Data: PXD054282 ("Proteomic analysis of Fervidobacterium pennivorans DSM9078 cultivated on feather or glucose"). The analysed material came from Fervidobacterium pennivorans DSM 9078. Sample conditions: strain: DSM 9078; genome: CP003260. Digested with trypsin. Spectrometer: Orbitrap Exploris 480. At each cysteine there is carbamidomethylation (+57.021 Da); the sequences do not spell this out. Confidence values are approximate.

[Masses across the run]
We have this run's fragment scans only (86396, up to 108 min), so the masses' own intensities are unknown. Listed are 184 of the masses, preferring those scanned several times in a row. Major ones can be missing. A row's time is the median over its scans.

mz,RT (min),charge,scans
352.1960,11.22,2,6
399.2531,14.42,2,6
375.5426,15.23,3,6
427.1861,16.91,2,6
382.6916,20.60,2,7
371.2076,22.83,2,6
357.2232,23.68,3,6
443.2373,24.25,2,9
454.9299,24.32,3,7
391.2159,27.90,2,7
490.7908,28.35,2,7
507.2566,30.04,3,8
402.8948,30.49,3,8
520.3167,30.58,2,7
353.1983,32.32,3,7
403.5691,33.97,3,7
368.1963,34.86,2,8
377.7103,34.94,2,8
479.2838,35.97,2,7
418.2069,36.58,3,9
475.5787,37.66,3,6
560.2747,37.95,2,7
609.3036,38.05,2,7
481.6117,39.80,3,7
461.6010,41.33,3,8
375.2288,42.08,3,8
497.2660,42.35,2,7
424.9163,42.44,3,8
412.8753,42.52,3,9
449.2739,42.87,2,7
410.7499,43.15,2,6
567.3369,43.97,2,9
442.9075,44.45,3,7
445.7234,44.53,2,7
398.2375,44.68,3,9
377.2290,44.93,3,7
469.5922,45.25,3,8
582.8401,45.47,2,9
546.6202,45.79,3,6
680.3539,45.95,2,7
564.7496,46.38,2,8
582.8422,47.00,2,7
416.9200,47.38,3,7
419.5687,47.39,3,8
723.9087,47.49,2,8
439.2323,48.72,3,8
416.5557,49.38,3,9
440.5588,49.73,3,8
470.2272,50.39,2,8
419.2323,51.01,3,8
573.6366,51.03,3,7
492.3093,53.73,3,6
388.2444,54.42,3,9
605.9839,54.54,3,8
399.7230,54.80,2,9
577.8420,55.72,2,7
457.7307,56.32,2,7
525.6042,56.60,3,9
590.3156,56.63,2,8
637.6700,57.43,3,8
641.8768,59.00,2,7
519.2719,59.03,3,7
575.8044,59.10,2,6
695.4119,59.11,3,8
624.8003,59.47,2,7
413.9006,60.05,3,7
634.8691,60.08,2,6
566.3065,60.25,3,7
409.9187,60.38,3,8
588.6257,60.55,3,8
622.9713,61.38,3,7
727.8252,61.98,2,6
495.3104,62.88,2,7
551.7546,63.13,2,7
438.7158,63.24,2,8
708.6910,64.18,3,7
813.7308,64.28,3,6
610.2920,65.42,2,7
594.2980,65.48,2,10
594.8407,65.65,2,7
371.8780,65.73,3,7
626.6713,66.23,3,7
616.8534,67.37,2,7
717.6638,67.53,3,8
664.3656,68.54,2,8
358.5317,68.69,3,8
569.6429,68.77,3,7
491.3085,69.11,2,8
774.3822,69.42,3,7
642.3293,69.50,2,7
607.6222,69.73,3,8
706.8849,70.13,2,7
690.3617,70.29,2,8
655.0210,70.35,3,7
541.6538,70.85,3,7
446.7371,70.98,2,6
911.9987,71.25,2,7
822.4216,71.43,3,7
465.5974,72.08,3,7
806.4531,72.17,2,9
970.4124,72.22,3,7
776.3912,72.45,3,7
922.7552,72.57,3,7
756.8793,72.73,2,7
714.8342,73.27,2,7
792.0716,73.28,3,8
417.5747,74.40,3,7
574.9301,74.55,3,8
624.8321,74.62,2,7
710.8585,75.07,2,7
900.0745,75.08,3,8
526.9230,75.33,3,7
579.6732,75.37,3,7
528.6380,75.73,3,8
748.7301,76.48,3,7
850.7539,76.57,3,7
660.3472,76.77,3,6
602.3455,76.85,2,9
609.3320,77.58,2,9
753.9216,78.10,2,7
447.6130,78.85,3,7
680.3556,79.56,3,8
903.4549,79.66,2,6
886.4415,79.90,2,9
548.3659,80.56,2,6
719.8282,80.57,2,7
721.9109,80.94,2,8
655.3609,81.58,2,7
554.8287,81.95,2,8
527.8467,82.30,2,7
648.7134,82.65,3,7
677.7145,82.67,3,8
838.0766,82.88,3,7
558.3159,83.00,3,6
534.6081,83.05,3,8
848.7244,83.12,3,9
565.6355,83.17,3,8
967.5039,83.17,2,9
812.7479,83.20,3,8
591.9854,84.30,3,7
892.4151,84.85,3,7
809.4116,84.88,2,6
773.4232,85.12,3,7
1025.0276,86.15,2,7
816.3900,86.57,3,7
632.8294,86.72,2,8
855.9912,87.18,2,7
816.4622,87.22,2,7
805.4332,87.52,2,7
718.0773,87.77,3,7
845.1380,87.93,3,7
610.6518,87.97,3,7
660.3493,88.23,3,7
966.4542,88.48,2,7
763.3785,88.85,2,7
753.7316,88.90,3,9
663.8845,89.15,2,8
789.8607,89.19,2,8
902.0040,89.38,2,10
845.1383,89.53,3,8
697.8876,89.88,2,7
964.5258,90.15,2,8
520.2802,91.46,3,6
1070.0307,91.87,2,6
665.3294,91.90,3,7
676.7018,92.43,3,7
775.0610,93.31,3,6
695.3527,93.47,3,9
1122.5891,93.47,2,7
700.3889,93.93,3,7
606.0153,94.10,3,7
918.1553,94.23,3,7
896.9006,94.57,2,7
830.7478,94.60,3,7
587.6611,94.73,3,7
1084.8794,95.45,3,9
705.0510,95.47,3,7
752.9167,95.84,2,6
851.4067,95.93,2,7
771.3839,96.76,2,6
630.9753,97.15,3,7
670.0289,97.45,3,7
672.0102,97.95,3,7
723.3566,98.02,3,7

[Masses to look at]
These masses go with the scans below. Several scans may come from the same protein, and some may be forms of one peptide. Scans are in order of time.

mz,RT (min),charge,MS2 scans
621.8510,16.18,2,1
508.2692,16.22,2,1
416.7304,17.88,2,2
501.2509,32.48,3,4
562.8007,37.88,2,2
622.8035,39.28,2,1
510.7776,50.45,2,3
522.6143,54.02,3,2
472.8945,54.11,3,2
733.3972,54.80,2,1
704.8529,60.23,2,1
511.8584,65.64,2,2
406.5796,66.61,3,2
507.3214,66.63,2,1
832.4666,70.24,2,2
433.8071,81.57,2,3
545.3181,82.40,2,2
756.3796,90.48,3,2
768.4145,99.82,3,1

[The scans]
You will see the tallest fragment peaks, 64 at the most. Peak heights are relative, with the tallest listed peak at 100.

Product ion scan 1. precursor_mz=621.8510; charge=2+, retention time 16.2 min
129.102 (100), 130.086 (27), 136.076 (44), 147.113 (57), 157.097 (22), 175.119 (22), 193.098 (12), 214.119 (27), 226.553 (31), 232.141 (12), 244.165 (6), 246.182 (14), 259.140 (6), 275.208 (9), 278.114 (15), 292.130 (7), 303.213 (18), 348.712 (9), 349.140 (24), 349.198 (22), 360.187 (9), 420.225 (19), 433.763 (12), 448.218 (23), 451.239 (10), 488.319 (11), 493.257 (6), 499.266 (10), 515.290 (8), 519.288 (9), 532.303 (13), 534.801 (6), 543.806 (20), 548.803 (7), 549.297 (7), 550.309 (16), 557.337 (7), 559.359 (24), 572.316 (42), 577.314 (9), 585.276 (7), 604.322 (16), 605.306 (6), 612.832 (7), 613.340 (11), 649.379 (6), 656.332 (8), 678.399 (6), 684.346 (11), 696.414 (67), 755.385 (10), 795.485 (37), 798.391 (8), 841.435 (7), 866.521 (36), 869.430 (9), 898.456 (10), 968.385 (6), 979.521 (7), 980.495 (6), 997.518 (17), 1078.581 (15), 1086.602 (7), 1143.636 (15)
Labelled peaks: 129.102 (a2), 696.414 (y6), 147.113 (y1), 136.076 (immonium Y), 572.316 (y11++), 795.485 (y7), 866.521 (y8), 130.086 (y1-NH3), 214.119 (b3), 559.359 (y5), 448.218 (b5), 157.097 (b2), 543.806 (y10++), 420.225 (a5), 997.518 (b10), 278.114 (GGY internal), 1078.581 (b11-H2O), 1143.636 (y11), 246.182 (y2), 433.763 (y8++), 684.346 (b7), 488.319 (y4), 613.340 (p-NH3++), 451.239 (HANK internal), 755.385 (b8), 499.266 (b10++), 869.430 (b9), 348.712 (y6++), 515.290 (y9++), 1086.602 (y10), 841.435 (a9), 548.803 (b11++), 979.521 (b10-H2O), 292.130 (GYA internal), 980.495 (b10-NH3)
Peptide call: VGGYAVHANKVK (99%)
From: Thioredoxin reductase (Ferpe_0870, H9UBU1)

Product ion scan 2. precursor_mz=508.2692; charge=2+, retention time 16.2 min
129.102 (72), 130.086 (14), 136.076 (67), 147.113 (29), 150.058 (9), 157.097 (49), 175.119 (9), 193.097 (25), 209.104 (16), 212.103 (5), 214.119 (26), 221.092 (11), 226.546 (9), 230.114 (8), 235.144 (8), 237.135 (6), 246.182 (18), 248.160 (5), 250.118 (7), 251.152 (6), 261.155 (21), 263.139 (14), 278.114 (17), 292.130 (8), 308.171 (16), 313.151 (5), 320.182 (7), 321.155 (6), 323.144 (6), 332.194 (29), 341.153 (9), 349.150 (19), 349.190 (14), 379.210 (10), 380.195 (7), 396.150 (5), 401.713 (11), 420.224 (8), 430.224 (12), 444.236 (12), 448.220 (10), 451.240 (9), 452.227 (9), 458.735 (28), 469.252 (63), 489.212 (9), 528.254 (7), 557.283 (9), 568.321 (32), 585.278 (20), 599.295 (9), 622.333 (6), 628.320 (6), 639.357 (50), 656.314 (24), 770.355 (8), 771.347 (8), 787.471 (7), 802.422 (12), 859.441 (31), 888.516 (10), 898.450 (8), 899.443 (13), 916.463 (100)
Relative to scan 1, the neutral mass is about 227.16 Da lighter. Shared peaks include that scan's b2, b3, b5 and y1. Shifted by that mass: scan 1's y4 to 261.155 (y2 here), y5 to 332.194 (y3 here), y6 to 469.252 (y4 here), y7 to 568.321 (y5 here), y8 to 639.357 (y6 here).
Labelled peaks: 916.463 (y9), 129.102 (a2), 136.076 (immonium Y), 469.252 (y4), 639.357 (y6), 157.097 (b2), 568.321 (y5), 859.441 (y8), 147.113 (y1), 332.194 (y3), 458.735 (y9++), 214.119 (b3), 193.097 (GY-CO internal), 261.155 (y2), 349.150 (GGYA internal), 278.114 (GGY internal), 308.171 (AVH internal), 209.104 (HA internal), 130.086 (y1-NH3), 899.443 (y9-NH3), 430.224 (y8++), 802.422 (y7), 221.092 (GY internal), 401.713 (y7++), 379.210 (AVHA internal), 448.220 (b5), 452.227 (y4-NH3), 451.240 (y4-H2O), 420.224 (a5), 292.130 (GYA internal), 320.182 (y6++), 237.135 (VH internal), 323.144 (HAN internal), 622.333 (y6-NH3)
Peptide call: VGGYAVHANK (99%)
From: Thioredoxin reductase (Ferpe_0870, H9UBU1)

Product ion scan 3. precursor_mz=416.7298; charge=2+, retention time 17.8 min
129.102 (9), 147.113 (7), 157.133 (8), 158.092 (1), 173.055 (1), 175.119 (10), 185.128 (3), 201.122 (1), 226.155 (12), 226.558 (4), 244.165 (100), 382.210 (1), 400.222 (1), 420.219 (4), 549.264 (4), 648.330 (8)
Labelled peaks: 175.119 (y1), 157.133 (a2), 648.330 (y6), 549.264 (y5), 420.219 (y4), 185.128 (b2), 158.092 (y1-NH3)
Peptide call: AIVEASSR (99%)
From: Thioredoxin reductase (Ferpe_0870, H9UBU1)

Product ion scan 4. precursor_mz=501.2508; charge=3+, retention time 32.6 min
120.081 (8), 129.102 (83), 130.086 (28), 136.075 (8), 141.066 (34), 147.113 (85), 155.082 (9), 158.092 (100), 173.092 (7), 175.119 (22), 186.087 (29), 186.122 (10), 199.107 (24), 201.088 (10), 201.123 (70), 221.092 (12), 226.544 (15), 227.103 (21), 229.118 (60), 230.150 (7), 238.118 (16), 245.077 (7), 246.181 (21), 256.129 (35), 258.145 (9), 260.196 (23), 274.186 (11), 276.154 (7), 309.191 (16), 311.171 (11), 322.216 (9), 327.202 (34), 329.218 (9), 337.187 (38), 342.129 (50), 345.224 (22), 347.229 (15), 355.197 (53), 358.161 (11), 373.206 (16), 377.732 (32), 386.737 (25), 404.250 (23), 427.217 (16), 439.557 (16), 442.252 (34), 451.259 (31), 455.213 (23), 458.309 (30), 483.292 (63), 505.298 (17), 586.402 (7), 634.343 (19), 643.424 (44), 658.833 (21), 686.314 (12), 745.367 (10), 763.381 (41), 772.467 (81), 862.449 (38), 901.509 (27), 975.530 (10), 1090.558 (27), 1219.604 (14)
Labelled peaks: 158.092 (a2), 147.113 (y1), 129.102 (y1-H2O), 342.129 (PED internal), 763.381 (y6), 862.449 (y7), 186.087 (b2), 130.086 (y1-NH3), 1090.558 (y9), 455.213 (PEDI internal), 404.250 (y3), 658.833 (y11++), 634.343 (y5), 505.298 (y4), 439.557 (y11+++), 1219.604 (y10), 358.161 (EDI internal), 745.367 (y6-H2O), 975.530 (y8), 258.145 (y2-H2O), 276.154 (y2)
Peptide call: NAPEDIVEETKEK (99%)
From: Valine--tRNA ligase (valS, H9UBI1)

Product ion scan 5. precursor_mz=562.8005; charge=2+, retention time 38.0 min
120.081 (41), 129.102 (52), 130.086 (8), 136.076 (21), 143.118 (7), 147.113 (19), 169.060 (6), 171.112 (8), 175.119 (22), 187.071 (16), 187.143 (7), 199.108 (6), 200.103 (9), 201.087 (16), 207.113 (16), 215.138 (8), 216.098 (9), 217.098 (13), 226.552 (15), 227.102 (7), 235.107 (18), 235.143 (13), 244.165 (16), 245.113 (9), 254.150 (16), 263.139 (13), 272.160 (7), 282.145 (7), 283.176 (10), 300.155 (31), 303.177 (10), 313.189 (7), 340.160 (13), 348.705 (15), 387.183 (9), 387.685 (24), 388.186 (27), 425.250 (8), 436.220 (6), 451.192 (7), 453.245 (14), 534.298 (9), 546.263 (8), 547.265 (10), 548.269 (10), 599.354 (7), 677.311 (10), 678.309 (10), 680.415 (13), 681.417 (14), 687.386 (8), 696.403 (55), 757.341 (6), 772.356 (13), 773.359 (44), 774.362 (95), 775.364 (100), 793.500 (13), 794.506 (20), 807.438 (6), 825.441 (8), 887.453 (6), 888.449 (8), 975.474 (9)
Labelled peaks: 696.403 (y7), 129.102 (y1-H2O), 300.155 (b3), 147.113 (y1), 244.165 (y2), 187.071 (b2), 348.705 (y7++), 130.086 (y1-NH3), 825.441 (y8), 599.354 (y6), 272.160 (a3), 282.145 (b3-H2O), 807.438 (y8-H2O), 169.060 (b2-H2O)
Peptide call: EGIEPGGQLPK (99%)
From: Thioredoxin reductase (Ferpe_0870, H9UBU1)

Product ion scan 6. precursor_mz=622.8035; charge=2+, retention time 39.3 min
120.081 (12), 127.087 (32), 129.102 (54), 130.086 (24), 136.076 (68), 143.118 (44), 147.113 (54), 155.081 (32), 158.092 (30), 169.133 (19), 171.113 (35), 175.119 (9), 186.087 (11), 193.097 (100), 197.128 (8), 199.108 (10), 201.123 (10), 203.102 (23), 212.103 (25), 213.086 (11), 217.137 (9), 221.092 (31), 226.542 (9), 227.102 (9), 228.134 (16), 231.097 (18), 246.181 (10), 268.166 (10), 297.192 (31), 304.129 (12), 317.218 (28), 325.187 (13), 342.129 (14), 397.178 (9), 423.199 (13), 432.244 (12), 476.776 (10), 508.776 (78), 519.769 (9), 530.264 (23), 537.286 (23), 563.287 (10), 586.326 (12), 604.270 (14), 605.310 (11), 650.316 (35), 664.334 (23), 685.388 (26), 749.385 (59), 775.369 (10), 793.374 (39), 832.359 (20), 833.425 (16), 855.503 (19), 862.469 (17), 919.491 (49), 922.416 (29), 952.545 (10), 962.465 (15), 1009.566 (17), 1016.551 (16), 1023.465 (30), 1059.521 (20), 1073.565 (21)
Relative to scan 4, this peptide measures about 257.14 Da lighter. Recurring here: scan 4's b2 and y1. Shifted by that mass, divided by the ion's charge: scan 4's y7 to 605.310 (y5 here), y9 to 833.425 (y7 here), y10 to 962.465 (y8 here), y11++ to 530.264 (y9++ here).
Labelled peaks: 129.102 (y1-H2O), 147.113 (y1), 158.092 (a2), 130.086 (y1-NH3), 530.264 (y9++), 1059.521 (y9), 833.425 (y7), 962.465 (y8), 186.087 (b2), 605.310 (y5)
Peptide call: NAPEDIVEETK (90%)
From: Valine--tRNA ligase (valS, H9UBI1)
Probable second peptide in the scan: VAGPGLVM(ox)EQVK, charge 2, m/z 622.34; its peaks: 171.113 (b2), 228.134 (b3), 246.181 (y2), 325.187 (b4), 650.316 (y5), 749.385 (y6), 862.469 (y7), 919.491 (y8), 1016.551 (y9), 1073.565 (y10)

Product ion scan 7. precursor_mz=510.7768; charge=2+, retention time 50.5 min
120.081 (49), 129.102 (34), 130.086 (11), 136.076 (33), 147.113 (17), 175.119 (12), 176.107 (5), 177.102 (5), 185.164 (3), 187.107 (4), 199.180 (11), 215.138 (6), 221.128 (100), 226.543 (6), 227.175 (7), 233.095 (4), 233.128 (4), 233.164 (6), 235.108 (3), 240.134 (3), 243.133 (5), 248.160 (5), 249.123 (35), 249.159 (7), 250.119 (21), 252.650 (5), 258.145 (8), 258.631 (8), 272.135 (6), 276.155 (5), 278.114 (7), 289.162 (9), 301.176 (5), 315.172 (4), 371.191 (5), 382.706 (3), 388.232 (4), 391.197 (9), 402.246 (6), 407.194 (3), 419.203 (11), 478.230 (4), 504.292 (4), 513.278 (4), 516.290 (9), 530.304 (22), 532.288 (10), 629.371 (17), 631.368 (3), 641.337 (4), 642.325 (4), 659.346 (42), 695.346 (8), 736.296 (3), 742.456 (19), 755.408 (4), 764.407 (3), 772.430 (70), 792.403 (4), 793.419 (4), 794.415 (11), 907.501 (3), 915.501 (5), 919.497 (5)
Labelled peaks: 221.128 (a2), 772.430 (y6), 120.081 (immonium F), 659.346 (y5), 249.123 (b2), 530.304 (y4), 175.119 (y1), 289.162 (y2), 402.246 (y3), 215.138 (LE-CO internal), 272.135 (y2-NH3), 371.191 (LEQ internal), 243.133 (LE internal), 919.497 (y7), 755.408 (y6-NH3), 641.337 (y5-H2O), 513.278 (y4-NH3), 642.325 (y5-NH3)
Peptide call: TFLEQINR (99%)
From: Valine--tRNA ligase (valS, H9UBI1)
Probable second peptide in the scan: FDRIPYEEAMEK, charge 3, m/z 509.91; its peaks: 147.113 (y1), 276.155 (y2), 407.194 (y3), 419.203 (b3), 478.230 (y4), 532.288 (b4), 792.403 (b6)

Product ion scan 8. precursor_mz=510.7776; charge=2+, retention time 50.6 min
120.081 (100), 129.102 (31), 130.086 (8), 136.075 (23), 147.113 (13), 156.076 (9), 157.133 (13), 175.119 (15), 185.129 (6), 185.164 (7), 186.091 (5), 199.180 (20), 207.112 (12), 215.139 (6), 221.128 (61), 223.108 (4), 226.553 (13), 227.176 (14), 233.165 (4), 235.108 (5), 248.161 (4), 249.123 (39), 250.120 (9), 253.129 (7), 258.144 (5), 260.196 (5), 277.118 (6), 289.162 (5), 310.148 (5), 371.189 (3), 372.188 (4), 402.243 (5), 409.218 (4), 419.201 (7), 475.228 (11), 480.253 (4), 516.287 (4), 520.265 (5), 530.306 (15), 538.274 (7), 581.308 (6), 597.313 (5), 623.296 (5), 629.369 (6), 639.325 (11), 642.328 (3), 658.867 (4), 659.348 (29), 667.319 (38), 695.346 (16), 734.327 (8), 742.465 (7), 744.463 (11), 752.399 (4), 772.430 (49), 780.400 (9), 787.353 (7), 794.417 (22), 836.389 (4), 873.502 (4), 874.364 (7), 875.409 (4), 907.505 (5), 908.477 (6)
Same precursor as scan 7 and at about the same time. The peaks in common include that scan's b2, y1, y2, y3, y4, y5 and y6.
Labelled peaks: 120.081 (immonium F), 221.128 (a2), 772.430 (y6), 249.123 (b2), 659.348 (y5), 175.119 (y1), 530.306 (y4), 402.243 (y3), 289.162 (y2)
Peptide call: TFLEQINR (99%)
From: Valine--tRNA ligase (valS, H9UBI1)

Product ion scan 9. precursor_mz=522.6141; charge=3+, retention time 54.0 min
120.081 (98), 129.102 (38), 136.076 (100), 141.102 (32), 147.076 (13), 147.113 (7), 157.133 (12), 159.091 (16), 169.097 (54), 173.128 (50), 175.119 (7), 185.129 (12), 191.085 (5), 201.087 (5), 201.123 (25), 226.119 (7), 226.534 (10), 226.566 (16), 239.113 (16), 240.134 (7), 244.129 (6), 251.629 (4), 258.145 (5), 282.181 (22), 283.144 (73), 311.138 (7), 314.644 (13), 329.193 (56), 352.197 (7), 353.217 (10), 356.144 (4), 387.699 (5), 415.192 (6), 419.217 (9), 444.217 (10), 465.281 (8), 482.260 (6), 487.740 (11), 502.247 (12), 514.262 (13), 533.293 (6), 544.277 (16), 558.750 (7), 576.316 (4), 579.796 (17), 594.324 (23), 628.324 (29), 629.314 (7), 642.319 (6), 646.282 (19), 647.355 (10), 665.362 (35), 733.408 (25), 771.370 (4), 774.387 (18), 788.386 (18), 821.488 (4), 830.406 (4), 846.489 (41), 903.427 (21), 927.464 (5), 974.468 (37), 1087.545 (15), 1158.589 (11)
Labelled peaks: 665.362 (b6), 594.324 (b5), 788.386 (y8), 239.113 (b2), 147.076 (y2), 647.355 (b6-H2O), 465.281 (b4), 352.197 (b3), 576.316 (b5-H2O), 771.370 (y8-NH3)
Peptide call: HTILEAIGNDKVQGA (90%)
From: Thioredoxin reductase (Ferpe_0870, H9UBU1)

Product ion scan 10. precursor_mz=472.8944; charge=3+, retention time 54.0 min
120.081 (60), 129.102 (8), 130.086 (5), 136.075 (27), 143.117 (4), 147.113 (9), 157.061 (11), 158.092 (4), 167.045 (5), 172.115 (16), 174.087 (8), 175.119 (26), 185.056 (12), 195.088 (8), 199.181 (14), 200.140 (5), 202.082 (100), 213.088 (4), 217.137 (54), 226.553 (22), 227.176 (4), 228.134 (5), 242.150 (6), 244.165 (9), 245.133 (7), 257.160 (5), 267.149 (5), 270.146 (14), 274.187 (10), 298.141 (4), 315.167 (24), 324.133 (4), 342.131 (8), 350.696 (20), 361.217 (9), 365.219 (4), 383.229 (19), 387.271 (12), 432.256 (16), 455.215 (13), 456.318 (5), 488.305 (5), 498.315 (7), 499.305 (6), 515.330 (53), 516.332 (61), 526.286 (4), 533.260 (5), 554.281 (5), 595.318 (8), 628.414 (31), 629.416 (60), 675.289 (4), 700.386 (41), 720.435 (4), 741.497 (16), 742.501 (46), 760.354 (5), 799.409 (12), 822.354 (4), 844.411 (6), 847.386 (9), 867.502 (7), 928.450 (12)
Labelled peaks: 120.081 (immonium F), 136.075 (immonium Y), 175.119 (y1), 432.256 (y4), 799.409 (y7), 928.450 (y8), 274.187 (y2), 361.217 (y3), 595.318 (y5), 257.160 (y2-NH3), 267.149 (a2), 533.260 (y9++), 822.354 (b7), 675.289 (b6), 158.092 (y1-NH3)
Peptide call: FFGHEGFYASVR (99%)
From: Thioredoxin reductase (Ferpe_0870, H9UBU1)
Probable second peptide in the scan: SNLIQIVR, charge 2, m/z 471.79; its peaks: 202.082 (b2), 315.167 (b3), 387.271 (y3), 515.330 (y4), 628.414 (y5), 741.497 (y6)

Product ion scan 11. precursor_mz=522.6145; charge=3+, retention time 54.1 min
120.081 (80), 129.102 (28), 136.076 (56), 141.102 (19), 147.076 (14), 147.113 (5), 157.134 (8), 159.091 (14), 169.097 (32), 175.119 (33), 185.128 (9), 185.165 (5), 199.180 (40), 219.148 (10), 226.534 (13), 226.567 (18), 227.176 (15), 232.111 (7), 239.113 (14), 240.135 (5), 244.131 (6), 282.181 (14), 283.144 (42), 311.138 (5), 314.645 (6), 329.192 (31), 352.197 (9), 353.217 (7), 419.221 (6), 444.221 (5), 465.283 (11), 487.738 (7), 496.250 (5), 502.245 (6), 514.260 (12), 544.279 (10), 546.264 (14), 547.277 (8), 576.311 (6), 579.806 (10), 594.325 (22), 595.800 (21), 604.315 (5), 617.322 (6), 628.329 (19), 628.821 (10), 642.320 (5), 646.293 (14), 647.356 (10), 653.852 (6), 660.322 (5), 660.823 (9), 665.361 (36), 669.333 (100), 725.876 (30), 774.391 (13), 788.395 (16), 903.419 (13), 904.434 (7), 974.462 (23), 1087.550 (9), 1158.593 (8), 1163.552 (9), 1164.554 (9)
The same precursor as scan 9 and at about the same time. The peaks in common include that scan's b2, b3, b4, b5, b6, y2 and y8.
Labelled peaks: 665.361 (b6), 594.325 (b5), 788.395 (y8), 239.113 (b2), 147.076 (y2), 465.283 (b4), 647.356 (b6-H2O), 352.197 (b3), 576.311 (b5-H2O), 617.322 (y6)
Peptide call: HTILEAIGNDKVQGA (90%)
From: Thioredoxin reductase (Ferpe_0870, H9UBU1)

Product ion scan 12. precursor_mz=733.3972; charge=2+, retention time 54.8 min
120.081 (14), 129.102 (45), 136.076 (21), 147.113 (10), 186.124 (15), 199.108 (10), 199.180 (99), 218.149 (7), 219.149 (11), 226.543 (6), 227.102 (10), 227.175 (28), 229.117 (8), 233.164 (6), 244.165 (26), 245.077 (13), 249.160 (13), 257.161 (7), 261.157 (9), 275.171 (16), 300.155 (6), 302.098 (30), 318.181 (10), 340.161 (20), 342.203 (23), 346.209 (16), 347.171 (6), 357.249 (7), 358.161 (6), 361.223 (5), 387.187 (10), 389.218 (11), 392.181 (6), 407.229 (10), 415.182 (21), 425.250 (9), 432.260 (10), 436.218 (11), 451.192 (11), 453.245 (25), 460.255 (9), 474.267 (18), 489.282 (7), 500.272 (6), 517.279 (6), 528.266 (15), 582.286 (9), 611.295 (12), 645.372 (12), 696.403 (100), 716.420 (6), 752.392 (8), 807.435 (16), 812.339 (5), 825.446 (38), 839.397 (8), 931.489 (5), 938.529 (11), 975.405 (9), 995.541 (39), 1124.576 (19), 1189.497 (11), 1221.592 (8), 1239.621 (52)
Compared with scan 5, the neutral mass is about 341.19 Da heavier. Shared peaks include scan 5's y1, y2, y7 and y8. Shifted by that mass: scan 5's b2 to 528.266 (b5 here).
Labelled peaks: 696.403 (y7), 199.180 (a2), 1239.621 (y12), 129.102 (y1-H2O), 825.446 (y8), 302.098 (DEG internal), 227.175 (b2), 244.165 (y2), 453.245 (PGGQL internal), 342.203 (b3), 415.182 (IDEG internal), 340.161 (PGGQ internal), 807.435 (y8-H2O), 528.266 (b5), 245.077 (DE internal), 938.529 (y9), 199.108 (EP-CO internal), 227.102 (EP internal), 147.113 (y1), 229.117 (ID internal), 357.249 (y3), 500.272 (a5), 300.155 (EGI internal), 358.161 (IDE internal)
Peptide call: IIDEGIEPGGQLPK (99%)
From: Thioredoxin reductase (Ferpe_0870, H9UBU1)

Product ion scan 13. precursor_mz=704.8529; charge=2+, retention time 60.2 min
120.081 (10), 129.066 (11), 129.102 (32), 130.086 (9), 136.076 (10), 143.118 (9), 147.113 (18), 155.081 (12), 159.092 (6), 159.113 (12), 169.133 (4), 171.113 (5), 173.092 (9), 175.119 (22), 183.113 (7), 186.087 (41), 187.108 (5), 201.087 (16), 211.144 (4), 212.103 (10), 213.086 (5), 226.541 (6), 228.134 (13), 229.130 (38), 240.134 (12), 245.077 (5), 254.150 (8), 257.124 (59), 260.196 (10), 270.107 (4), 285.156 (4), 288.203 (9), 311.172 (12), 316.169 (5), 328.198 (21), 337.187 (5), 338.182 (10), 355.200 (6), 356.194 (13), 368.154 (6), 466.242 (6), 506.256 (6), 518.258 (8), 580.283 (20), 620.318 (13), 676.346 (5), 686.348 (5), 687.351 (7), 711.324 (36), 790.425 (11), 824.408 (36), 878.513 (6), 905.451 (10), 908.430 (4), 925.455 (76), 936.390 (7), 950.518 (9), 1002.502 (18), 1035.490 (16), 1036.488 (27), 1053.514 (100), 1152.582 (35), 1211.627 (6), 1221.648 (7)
Labelled peaks: 1053.514 (y8), 925.455 (y7), 257.124 (b4), 186.087 (b3), 229.130 (a4), 824.408 (y6), 711.324 (y5), 1152.582 (y9), 1036.488 (y8-NH3), 175.119 (y1), 328.198 (a5), 580.283 (y4), 228.134 (VQ internal), 356.194 (b5), 129.066 (b2), 338.182 (y2), 136.076 (immonium Y), 143.118 (AV-CO internal), 518.258 (y8-H2O++), 466.242 (y3), 676.346 (y12++), 171.113 (AV internal), 908.430 (y7-NH3)
Peptide call: GAGAVQTLMNQYR (99%)
From: Thioredoxin reductase (Ferpe_0870, H9UBU1)

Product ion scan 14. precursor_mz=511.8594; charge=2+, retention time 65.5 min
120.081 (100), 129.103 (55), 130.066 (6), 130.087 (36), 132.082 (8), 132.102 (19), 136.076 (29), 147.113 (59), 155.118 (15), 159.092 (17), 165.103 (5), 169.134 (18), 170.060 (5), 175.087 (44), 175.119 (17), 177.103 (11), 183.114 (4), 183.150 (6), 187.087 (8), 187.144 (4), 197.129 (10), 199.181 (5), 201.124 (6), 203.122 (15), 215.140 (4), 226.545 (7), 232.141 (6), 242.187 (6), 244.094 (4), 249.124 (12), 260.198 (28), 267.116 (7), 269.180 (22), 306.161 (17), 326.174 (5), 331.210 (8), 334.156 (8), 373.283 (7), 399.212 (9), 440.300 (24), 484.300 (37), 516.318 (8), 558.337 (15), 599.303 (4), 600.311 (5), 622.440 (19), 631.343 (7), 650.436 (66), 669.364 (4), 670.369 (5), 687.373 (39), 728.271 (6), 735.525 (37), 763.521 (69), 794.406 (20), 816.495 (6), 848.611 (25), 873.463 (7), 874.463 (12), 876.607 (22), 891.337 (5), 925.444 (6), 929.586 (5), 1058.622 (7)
Labelled peaks: 763.521 (b7), 650.436 (b6), 147.113 (y1), 129.103 (y1-H2O), 735.525 (a7), 130.087 (y1-NH3), 260.198 (y2), 848.611 (a8), 440.300 (b4), 269.180 (b5++), 876.607 (b8), 622.440 (a6), 373.283 (y3), 242.187 (y2-H2O)
Peptide call: RLGIPILLK (98%)
From: Thioredoxin reductase (Ferpe_0870, H9UBU1)
Probable second peptide in the scan: VMYDILDR, charge 2, m/z 512.76; its peaks: 175.119 (y1), 516.318 (y4), 631.343 (y5), 794.406 (y6), 925.444 (y7)

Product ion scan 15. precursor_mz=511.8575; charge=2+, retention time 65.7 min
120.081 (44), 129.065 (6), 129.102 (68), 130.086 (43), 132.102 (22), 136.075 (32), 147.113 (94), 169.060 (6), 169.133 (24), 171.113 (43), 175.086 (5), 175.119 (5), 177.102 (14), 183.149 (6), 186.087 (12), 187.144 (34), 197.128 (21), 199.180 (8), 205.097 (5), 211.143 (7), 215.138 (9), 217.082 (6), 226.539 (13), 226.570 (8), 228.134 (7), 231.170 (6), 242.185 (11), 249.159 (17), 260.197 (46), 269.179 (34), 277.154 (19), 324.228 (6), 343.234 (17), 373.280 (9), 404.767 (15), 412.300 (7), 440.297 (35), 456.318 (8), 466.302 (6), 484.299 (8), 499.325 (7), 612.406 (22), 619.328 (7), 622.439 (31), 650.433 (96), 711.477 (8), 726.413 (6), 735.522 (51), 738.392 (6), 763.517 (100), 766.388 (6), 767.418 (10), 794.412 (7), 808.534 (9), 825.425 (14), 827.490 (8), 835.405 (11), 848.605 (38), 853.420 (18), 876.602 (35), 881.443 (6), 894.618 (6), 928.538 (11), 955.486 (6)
Same precursor as scan 14 and at about the same time. Shared peaks include that scan's b4, b5++, b6, b7, b8, y1, y2 and y3.
Labelled peaks: 763.517 (b7), 650.433 (b6), 147.113 (y1), 129.102 (y1-H2O), 735.522 (a7), 260.197 (y2), 130.086 (y1-NH3), 848.605 (a8), 876.602 (b8), 440.297 (b4), 269.179 (b5++), 622.439 (a6), 242.185 (y2-H2O), 373.280 (y3), 412.300 (a4), 324.228 (IPI internal)
Peptide call: RLGIPILLK (99%)
From: Thioredoxin reductase (Ferpe_0870, H9UBU1)

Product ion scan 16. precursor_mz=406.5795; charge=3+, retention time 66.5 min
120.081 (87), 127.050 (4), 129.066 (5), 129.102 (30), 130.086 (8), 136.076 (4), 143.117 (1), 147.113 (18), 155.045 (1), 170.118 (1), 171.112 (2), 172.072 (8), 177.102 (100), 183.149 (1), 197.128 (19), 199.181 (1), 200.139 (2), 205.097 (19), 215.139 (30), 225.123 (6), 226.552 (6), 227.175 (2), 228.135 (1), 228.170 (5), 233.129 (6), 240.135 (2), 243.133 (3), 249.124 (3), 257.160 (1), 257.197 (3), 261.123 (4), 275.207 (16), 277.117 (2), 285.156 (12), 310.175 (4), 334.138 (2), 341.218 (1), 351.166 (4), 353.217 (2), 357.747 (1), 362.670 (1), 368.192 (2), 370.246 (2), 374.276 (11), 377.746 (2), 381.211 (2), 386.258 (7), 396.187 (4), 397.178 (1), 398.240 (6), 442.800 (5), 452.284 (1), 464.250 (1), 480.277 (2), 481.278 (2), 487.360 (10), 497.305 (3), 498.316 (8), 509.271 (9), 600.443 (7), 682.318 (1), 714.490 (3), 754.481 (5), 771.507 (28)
Labelled peaks: 177.102 (a2), 120.081 (immonium F), 215.139 (EI-CO internal), 129.102 (y1-H2O), 771.507 (y7), 205.097 (b2), 147.113 (y1), 275.207 (y2), 285.156 (IGN internal), 374.276 (y3), 487.360 (y4), 130.086 (y1-NH3), 172.072 (GN internal), 498.316 (y9-H2O++), 386.258 (y7++), 600.443 (y5), 398.240 (IGNL internal), 225.123 (EI-H2O internal), 442.800 (y8++), 754.481 (y7-NH3), 228.170 (VK internal), 257.197 (y2-H2O), 714.490 (y6), 249.124 (FE-CO internal), 243.133 (EI internal), 334.138 (b3), 171.112 (IG internal), 277.117 (FE internal), 227.175 (LL internal), 200.139 (NL-CO internal), 377.746 (y7-NH3++), 143.117 (IG-CO internal), 199.181 (LL-CO internal), 357.747 (y6++), 341.218 (NLL internal), 228.135 (NL internal)
Peptide call: GFEIGNLLVKK (99%)
From: Thioredoxin reductase (Ferpe_0870, H9UBU1)

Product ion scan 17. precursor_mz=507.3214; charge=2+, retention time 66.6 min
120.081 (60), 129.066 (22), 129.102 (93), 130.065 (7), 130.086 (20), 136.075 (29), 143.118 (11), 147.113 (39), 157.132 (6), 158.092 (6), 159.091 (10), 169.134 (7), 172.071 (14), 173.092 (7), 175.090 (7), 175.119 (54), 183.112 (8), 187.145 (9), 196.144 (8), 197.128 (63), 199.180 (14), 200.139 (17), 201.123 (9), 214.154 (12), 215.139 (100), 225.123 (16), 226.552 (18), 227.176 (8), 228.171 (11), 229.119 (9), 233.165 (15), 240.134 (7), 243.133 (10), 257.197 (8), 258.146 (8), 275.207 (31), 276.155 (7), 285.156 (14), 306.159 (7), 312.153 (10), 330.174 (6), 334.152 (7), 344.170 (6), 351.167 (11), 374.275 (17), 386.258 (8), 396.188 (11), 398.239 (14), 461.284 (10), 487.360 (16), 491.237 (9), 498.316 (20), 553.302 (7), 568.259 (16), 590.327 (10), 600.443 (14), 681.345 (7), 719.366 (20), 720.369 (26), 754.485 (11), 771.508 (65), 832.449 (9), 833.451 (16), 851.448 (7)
Against scan 16, the neutral mass is about 204.09 Da lighter. Shared peaks include that scan's y1, y2, y3, y4, y5, y7 and y7++.
Labelled peaks: 215.139 (a2), 129.102 (y1-H2O), 771.508 (y7), 147.113 (y1), 275.207 (y2), 130.086 (y1-NH3), 498.316 (p-H2O++), 374.275 (y3), 487.360 (y4), 225.123 (b2-H2O), 398.239 (IGNL internal), 285.156 (IGN internal), 600.443 (y5), 396.188 (b4-H2O), 754.485 (y7-NH3), 243.133 (b2), 386.258 (y7++), 257.197 (y2-H2O)
Peptide call: EIGNLLVKK (99%)
From: Thioredoxin reductase (Ferpe_0870, H9UBU1)

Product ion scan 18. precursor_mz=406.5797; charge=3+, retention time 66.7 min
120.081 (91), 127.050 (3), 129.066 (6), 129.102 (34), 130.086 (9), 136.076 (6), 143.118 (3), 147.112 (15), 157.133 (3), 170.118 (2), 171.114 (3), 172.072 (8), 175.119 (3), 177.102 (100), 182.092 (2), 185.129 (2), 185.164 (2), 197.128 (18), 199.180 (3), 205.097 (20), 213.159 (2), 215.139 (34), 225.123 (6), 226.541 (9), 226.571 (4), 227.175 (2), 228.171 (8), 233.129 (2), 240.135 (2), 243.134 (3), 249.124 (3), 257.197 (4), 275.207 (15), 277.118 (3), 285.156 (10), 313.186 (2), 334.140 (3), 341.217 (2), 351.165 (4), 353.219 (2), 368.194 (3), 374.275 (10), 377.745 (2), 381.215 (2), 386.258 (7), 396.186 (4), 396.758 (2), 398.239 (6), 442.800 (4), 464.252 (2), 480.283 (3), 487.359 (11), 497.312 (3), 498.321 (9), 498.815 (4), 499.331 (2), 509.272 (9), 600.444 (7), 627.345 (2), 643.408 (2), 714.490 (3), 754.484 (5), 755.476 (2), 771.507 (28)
The same precursor as scan 16 and at about the same time. The peaks in common include scan 16's y2, y3, y4, y5, y6, y7, y7++ and y8++.
Labelled peaks: 177.102 (a2), 120.081 (immonium F), 215.139 (EI-CO internal), 129.102 (y1-H2O), 771.507 (y7), 205.097 (b2), 147.112 (y1), 275.207 (y2), 487.359 (y4), 374.275 (y3), 285.156 (IGN internal), 498.321 (y9-H2O++), 130.086 (y1-NH3), 228.171 (VK internal), 172.072 (GN internal), 600.444 (y5), 386.258 (y7++), 398.239 (IGNL internal), 225.123 (EI-H2O internal), 754.484 (y7-NH3), 442.800 (y8++), 257.197 (y2-H2O), 714.490 (y6), 334.140 (b3), 249.124 (FE-CO internal), 277.118 (FE internal), 171.114 (IG internal), 143.118 (IG-CO internal), 199.180 (LL-CO internal), 243.134 (EI internal), 227.175 (LL internal), 213.159 (LV internal), 377.745 (y7-NH3++), 341.217 (NLL internal), 185.164 (LV-CO internal)
Peptide call: GFEIGNLLVKK (99%)
From: Thioredoxin reductase (Ferpe_0870, H9UBU1)

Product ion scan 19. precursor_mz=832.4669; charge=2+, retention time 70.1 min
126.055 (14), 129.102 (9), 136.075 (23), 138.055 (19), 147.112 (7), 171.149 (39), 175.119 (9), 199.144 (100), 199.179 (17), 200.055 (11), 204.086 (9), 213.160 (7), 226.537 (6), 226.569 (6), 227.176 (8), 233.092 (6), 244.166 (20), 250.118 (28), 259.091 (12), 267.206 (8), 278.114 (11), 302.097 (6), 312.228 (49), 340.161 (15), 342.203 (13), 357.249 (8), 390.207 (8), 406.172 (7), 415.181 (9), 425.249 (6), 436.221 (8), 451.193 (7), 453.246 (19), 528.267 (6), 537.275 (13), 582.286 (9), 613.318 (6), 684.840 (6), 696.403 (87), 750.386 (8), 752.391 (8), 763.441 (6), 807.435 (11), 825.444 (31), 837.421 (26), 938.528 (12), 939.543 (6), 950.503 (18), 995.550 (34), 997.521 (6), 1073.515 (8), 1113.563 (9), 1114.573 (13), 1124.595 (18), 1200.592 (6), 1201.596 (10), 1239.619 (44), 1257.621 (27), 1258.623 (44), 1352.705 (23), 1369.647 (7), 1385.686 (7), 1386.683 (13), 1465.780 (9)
Compared with scan 12, the neutral mass is about 198.14 Da heavier. Recurring here: scan 12's y1, y2, y3, y7, y8, y9 and y12.
Labelled peaks: 199.144 (b2), 696.403 (y7), 312.228 (b3), 1239.619 (y12), 171.149 (a2), 995.550 (y10), 825.444 (y8), 1352.705 (y13), 244.166 (y2), 453.246 (PGGQL internal), 1124.595 (y11), 199.179 (II-CO internal), 340.161 (PGGQ internal), 342.203 (IID internal), 938.528 (y9), 807.435 (y8-H2O), 415.181 (IDEG internal), 1465.780 (y14), 129.102 (y1-H2O), 227.176 (II internal), 357.249 (y3), 147.112 (y1), 213.160 (VI internal), 302.097 (DEG internal)
Peptide call: VVIIDEGIEPGGQLPK (99%)
From: Thioredoxin reductase (Ferpe_0870, H9UBU1)

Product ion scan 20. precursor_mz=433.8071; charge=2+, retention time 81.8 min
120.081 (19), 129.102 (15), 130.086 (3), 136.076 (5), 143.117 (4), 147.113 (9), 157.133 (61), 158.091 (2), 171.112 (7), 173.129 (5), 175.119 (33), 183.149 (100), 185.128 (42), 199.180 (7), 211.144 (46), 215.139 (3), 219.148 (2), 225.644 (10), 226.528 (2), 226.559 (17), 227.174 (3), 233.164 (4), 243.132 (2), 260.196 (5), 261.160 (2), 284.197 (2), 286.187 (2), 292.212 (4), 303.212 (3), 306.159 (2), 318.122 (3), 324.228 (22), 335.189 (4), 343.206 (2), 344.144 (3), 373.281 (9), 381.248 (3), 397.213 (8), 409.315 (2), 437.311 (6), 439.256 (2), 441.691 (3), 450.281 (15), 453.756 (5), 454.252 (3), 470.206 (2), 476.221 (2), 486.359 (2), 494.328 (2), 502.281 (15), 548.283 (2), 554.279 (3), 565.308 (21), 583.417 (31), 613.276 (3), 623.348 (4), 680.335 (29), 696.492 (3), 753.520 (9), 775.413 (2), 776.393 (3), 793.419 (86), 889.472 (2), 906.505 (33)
Relative to scan 15, the neutral mass is about 156.10 Da lighter. Shared peaks include scan 15's y1, y2 and y3. Shifted by that mass: that scan's b4 to 284.197 (b3 here), b6 to 494.328 (b5 here).
Labelled peaks: 583.417 (y5), 129.102 (y1-H2O), 147.113 (y1), 753.520 (y7), 373.281 (y3), 171.112 (b2), 260.196 (y2), 143.117 (a2), 292.212 (y5++), 696.492 (y6), 381.248 (b4), 130.086 (y1-NH3), 486.359 (y4), 494.328 (b5), 284.197 (b3)
Peptide call: LGIPILLK (90%)
From: Thioredoxin reductase (Ferpe_0870, H9UBU1)

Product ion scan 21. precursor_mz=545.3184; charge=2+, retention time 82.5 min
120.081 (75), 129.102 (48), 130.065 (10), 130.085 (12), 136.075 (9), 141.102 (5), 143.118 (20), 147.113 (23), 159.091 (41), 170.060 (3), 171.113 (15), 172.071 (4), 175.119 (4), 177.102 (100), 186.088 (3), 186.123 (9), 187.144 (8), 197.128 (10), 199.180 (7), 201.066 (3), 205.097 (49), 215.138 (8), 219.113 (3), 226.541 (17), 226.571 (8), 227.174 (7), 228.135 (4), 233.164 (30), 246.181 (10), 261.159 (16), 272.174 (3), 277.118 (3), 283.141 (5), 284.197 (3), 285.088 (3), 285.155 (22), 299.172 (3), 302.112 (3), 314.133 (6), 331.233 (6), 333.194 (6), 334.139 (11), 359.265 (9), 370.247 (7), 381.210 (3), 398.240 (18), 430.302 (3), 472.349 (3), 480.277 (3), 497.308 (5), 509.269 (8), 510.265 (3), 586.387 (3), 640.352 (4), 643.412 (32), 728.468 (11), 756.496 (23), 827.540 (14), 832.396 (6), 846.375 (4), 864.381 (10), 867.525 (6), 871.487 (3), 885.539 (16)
Relative to scan 16, this peptide measures about 128.09 Da lighter. Recurring here: scan 16's b2, b3 and y1. Moved by the same mass: scan 16's y3 to 246.181 (y2 here), y4 to 359.265 (y3 here), y5 to 472.349 (y4 here), y6 to 586.387 (y5 here), y7 to 643.412 (y6 here).
Labelled peaks: 177.102 (a2), 120.081 (immonium F), 205.097 (b2), 129.102 (y1-H2O), 643.412 (y6), 147.113 (y1), 756.496 (y7), 285.155 (IGN internal), 143.118 (IG-CO internal), 398.240 (IGNL internal), 885.539 (y8), 171.113 (IG internal), 130.085 (y1-NH3), 334.139 (b3), 246.181 (y2), 359.265 (y3), 227.174 (LL internal), 199.180 (LL-CO internal), 867.525 (y8-H2O), 172.071 (GN internal), 228.135 (NL internal), 586.387 (y5), 277.118 (FE internal), 472.349 (y4)
Peptide call: GFEIGNLLVK (99%)
From: Thioredoxin reductase (Ferpe_0870, H9UBU1)

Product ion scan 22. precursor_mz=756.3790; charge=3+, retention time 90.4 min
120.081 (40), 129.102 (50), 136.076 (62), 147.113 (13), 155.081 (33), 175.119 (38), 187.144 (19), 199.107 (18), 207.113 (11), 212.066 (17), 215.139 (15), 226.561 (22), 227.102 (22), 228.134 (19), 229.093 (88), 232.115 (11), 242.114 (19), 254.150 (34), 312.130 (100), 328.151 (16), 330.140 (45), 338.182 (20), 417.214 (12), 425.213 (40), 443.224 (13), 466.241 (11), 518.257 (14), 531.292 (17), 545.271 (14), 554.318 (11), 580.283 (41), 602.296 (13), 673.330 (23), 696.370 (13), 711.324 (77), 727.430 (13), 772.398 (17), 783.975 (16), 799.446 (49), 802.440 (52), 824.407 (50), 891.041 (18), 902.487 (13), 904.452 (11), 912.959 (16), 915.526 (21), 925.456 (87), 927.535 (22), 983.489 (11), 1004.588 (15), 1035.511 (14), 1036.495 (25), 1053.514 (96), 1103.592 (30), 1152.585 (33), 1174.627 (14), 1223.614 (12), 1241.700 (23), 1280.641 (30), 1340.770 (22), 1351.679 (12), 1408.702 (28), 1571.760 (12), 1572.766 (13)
Against scan 13, the neutral mass is about 858.42 Da heavier. The peaks in common include that scan's y2, y3, y4, y5, y6, y7, y8 and y9.
Labelled peaks: 312.130 (b3-H2O), 1053.514 (y8), 229.093 (b2), 925.456 (y7), 711.324 (y5), 136.076 (immonium Y), 824.407 (y6), 330.140 (b3), 580.283 (y4), 425.213 (b4-H2O), 175.119 (y1), 254.150 (PGV internal), 155.081 (PG internal), 1152.585 (y9), 1280.641 (y11), 1408.702 (y13), 1036.495 (y8-NH3), 338.182 (y2), 187.144 (TL-CO internal), 228.134 (VQ internal), 212.066 (b2-NH3), 912.959 (y17++), 215.139 (TL internal), 545.271 (PGVYGA internal), 1035.511 (y8-H2O), 518.257 (y8-H2O++), 443.224 (b4), 696.370 (b7), 1572.766 (y14 isotope), 417.214 (PGVY internal), 1571.760 (y14), 1223.614 (y10), 1351.679 (y12), 466.241 (y3)
Peptide call: NNTLPGVYGAGAVQTLMNQYR (99%)
From: Thioredoxin reductase (Ferpe_0870, H9UBU1)
Probable second peptide in the scan: HAKLEDGINLAGMLGTIGEIGR, charge 3, m/z 755.74; its peaks: 531.292 (y5), 802.440 (y8), 915.526 (y9), 1103.592 (y11), 1174.627 (y12)

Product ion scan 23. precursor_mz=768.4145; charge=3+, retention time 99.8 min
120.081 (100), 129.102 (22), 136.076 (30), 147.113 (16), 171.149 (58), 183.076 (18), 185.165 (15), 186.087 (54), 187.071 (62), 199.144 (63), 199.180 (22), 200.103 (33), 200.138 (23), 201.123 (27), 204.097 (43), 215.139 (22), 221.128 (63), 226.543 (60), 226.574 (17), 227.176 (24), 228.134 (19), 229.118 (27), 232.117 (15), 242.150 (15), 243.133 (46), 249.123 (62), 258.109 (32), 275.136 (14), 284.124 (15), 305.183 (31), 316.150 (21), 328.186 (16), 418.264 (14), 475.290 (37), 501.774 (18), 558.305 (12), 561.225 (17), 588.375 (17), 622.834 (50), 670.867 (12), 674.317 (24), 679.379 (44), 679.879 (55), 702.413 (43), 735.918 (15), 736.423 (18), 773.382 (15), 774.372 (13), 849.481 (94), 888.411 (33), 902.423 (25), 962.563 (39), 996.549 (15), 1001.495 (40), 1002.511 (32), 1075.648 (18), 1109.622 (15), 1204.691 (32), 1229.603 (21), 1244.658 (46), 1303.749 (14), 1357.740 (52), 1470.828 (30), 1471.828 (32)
Labelled peaks: 120.081 (immonium F), 221.128 (a2), 249.123 (b2), 187.071 (y2-NH3), 679.879 (b11++ isotope), 186.087 (y2-H2O), 1357.740 (b11), 622.834 (b10++), 1244.658 (b10), 679.379 (b11++), 204.097 (y2), 1471.828 (b12 isotope), 258.109 (y3-NH3), 1470.828 (b12), 316.150 (ISD internal), 736.423 (b12++ isotope), 501.774 (b8++), 735.918 (b12++), 275.136 (y3), 670.867 (b11-NH3++)
Peptide call: TFLEQINRIELIISDLEAQG with an M+1 precursor (90%)
From: Valine--tRNA ligase (valS, H9UBI1)

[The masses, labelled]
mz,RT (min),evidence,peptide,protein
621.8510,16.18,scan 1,VGGYAVHANKVK,Thioredoxin reductase (H9UBU1)
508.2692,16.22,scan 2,VGGYAVHANK,Thioredoxin reductase (H9UBU1)
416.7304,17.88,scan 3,AIVEASSR,Thioredoxin reductase (H9UBU1)
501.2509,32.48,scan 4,NAPEDIVEETKEK,valS
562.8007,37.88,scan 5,EGIEPGGQLPK,Thioredoxin reductase (H9UBU1)
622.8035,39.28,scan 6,NAPEDIVEETK,valS
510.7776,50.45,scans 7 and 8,TFLEQINR,valS
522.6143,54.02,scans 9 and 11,HTILEAIGNDKVQGA,Thioredoxin reductase (H9UBU1)
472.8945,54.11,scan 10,FFGHEGFYASVR,Thioredoxin reductase (H9UBU1)
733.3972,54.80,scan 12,IIDEGIEPGGQLPK,Thioredoxin reductase (H9UBU1)
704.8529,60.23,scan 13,GAGAVQTLMNQYR,Thioredoxin reductase (H9UBU1)
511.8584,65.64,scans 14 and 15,RLGIPILLK,Thioredoxin reductase (H9UBU1)
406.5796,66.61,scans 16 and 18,GFEIGNLLVKK,Thioredoxin reductase (H9UBU1)
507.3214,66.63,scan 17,EIGNLLVKK,Thioredoxin reductase (H9UBU1)
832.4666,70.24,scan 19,VVIIDEGIEPGGQLPK,Thioredoxin reductase (H9UBU1)
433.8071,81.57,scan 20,LGIPILLK,Thioredoxin reductase (H9UBU1)
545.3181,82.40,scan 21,GFEIGNLLVK,Thioredoxin reductase (H9UBU1)
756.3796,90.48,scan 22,NNTLPGVYGAGAVQTLMNQYR,Thioredoxin reductase (H9UBU1)
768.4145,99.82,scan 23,TFLEQINRIELIISDLEAQG with an M+1 precursor,valS

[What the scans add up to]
- Scans 1, 2, 3, 5, 9, 10, 11, 12, 13, 14, 15, 16, 17, 18, 19, 20, 21 and 22: 15 peptides of Thioredoxin reductase (Ferpe_0870, H9UBU1). These scans cover residues 33-48, 53-75, 130-150 and 182-225 of its 618 residues.
- Scans 4, 6, 7, 8 and 23: 4 peptides of Valine--tRNA ligase (valS, H9UBI1). These scans cover residues 833-845 and 848-867 of its 867 residues.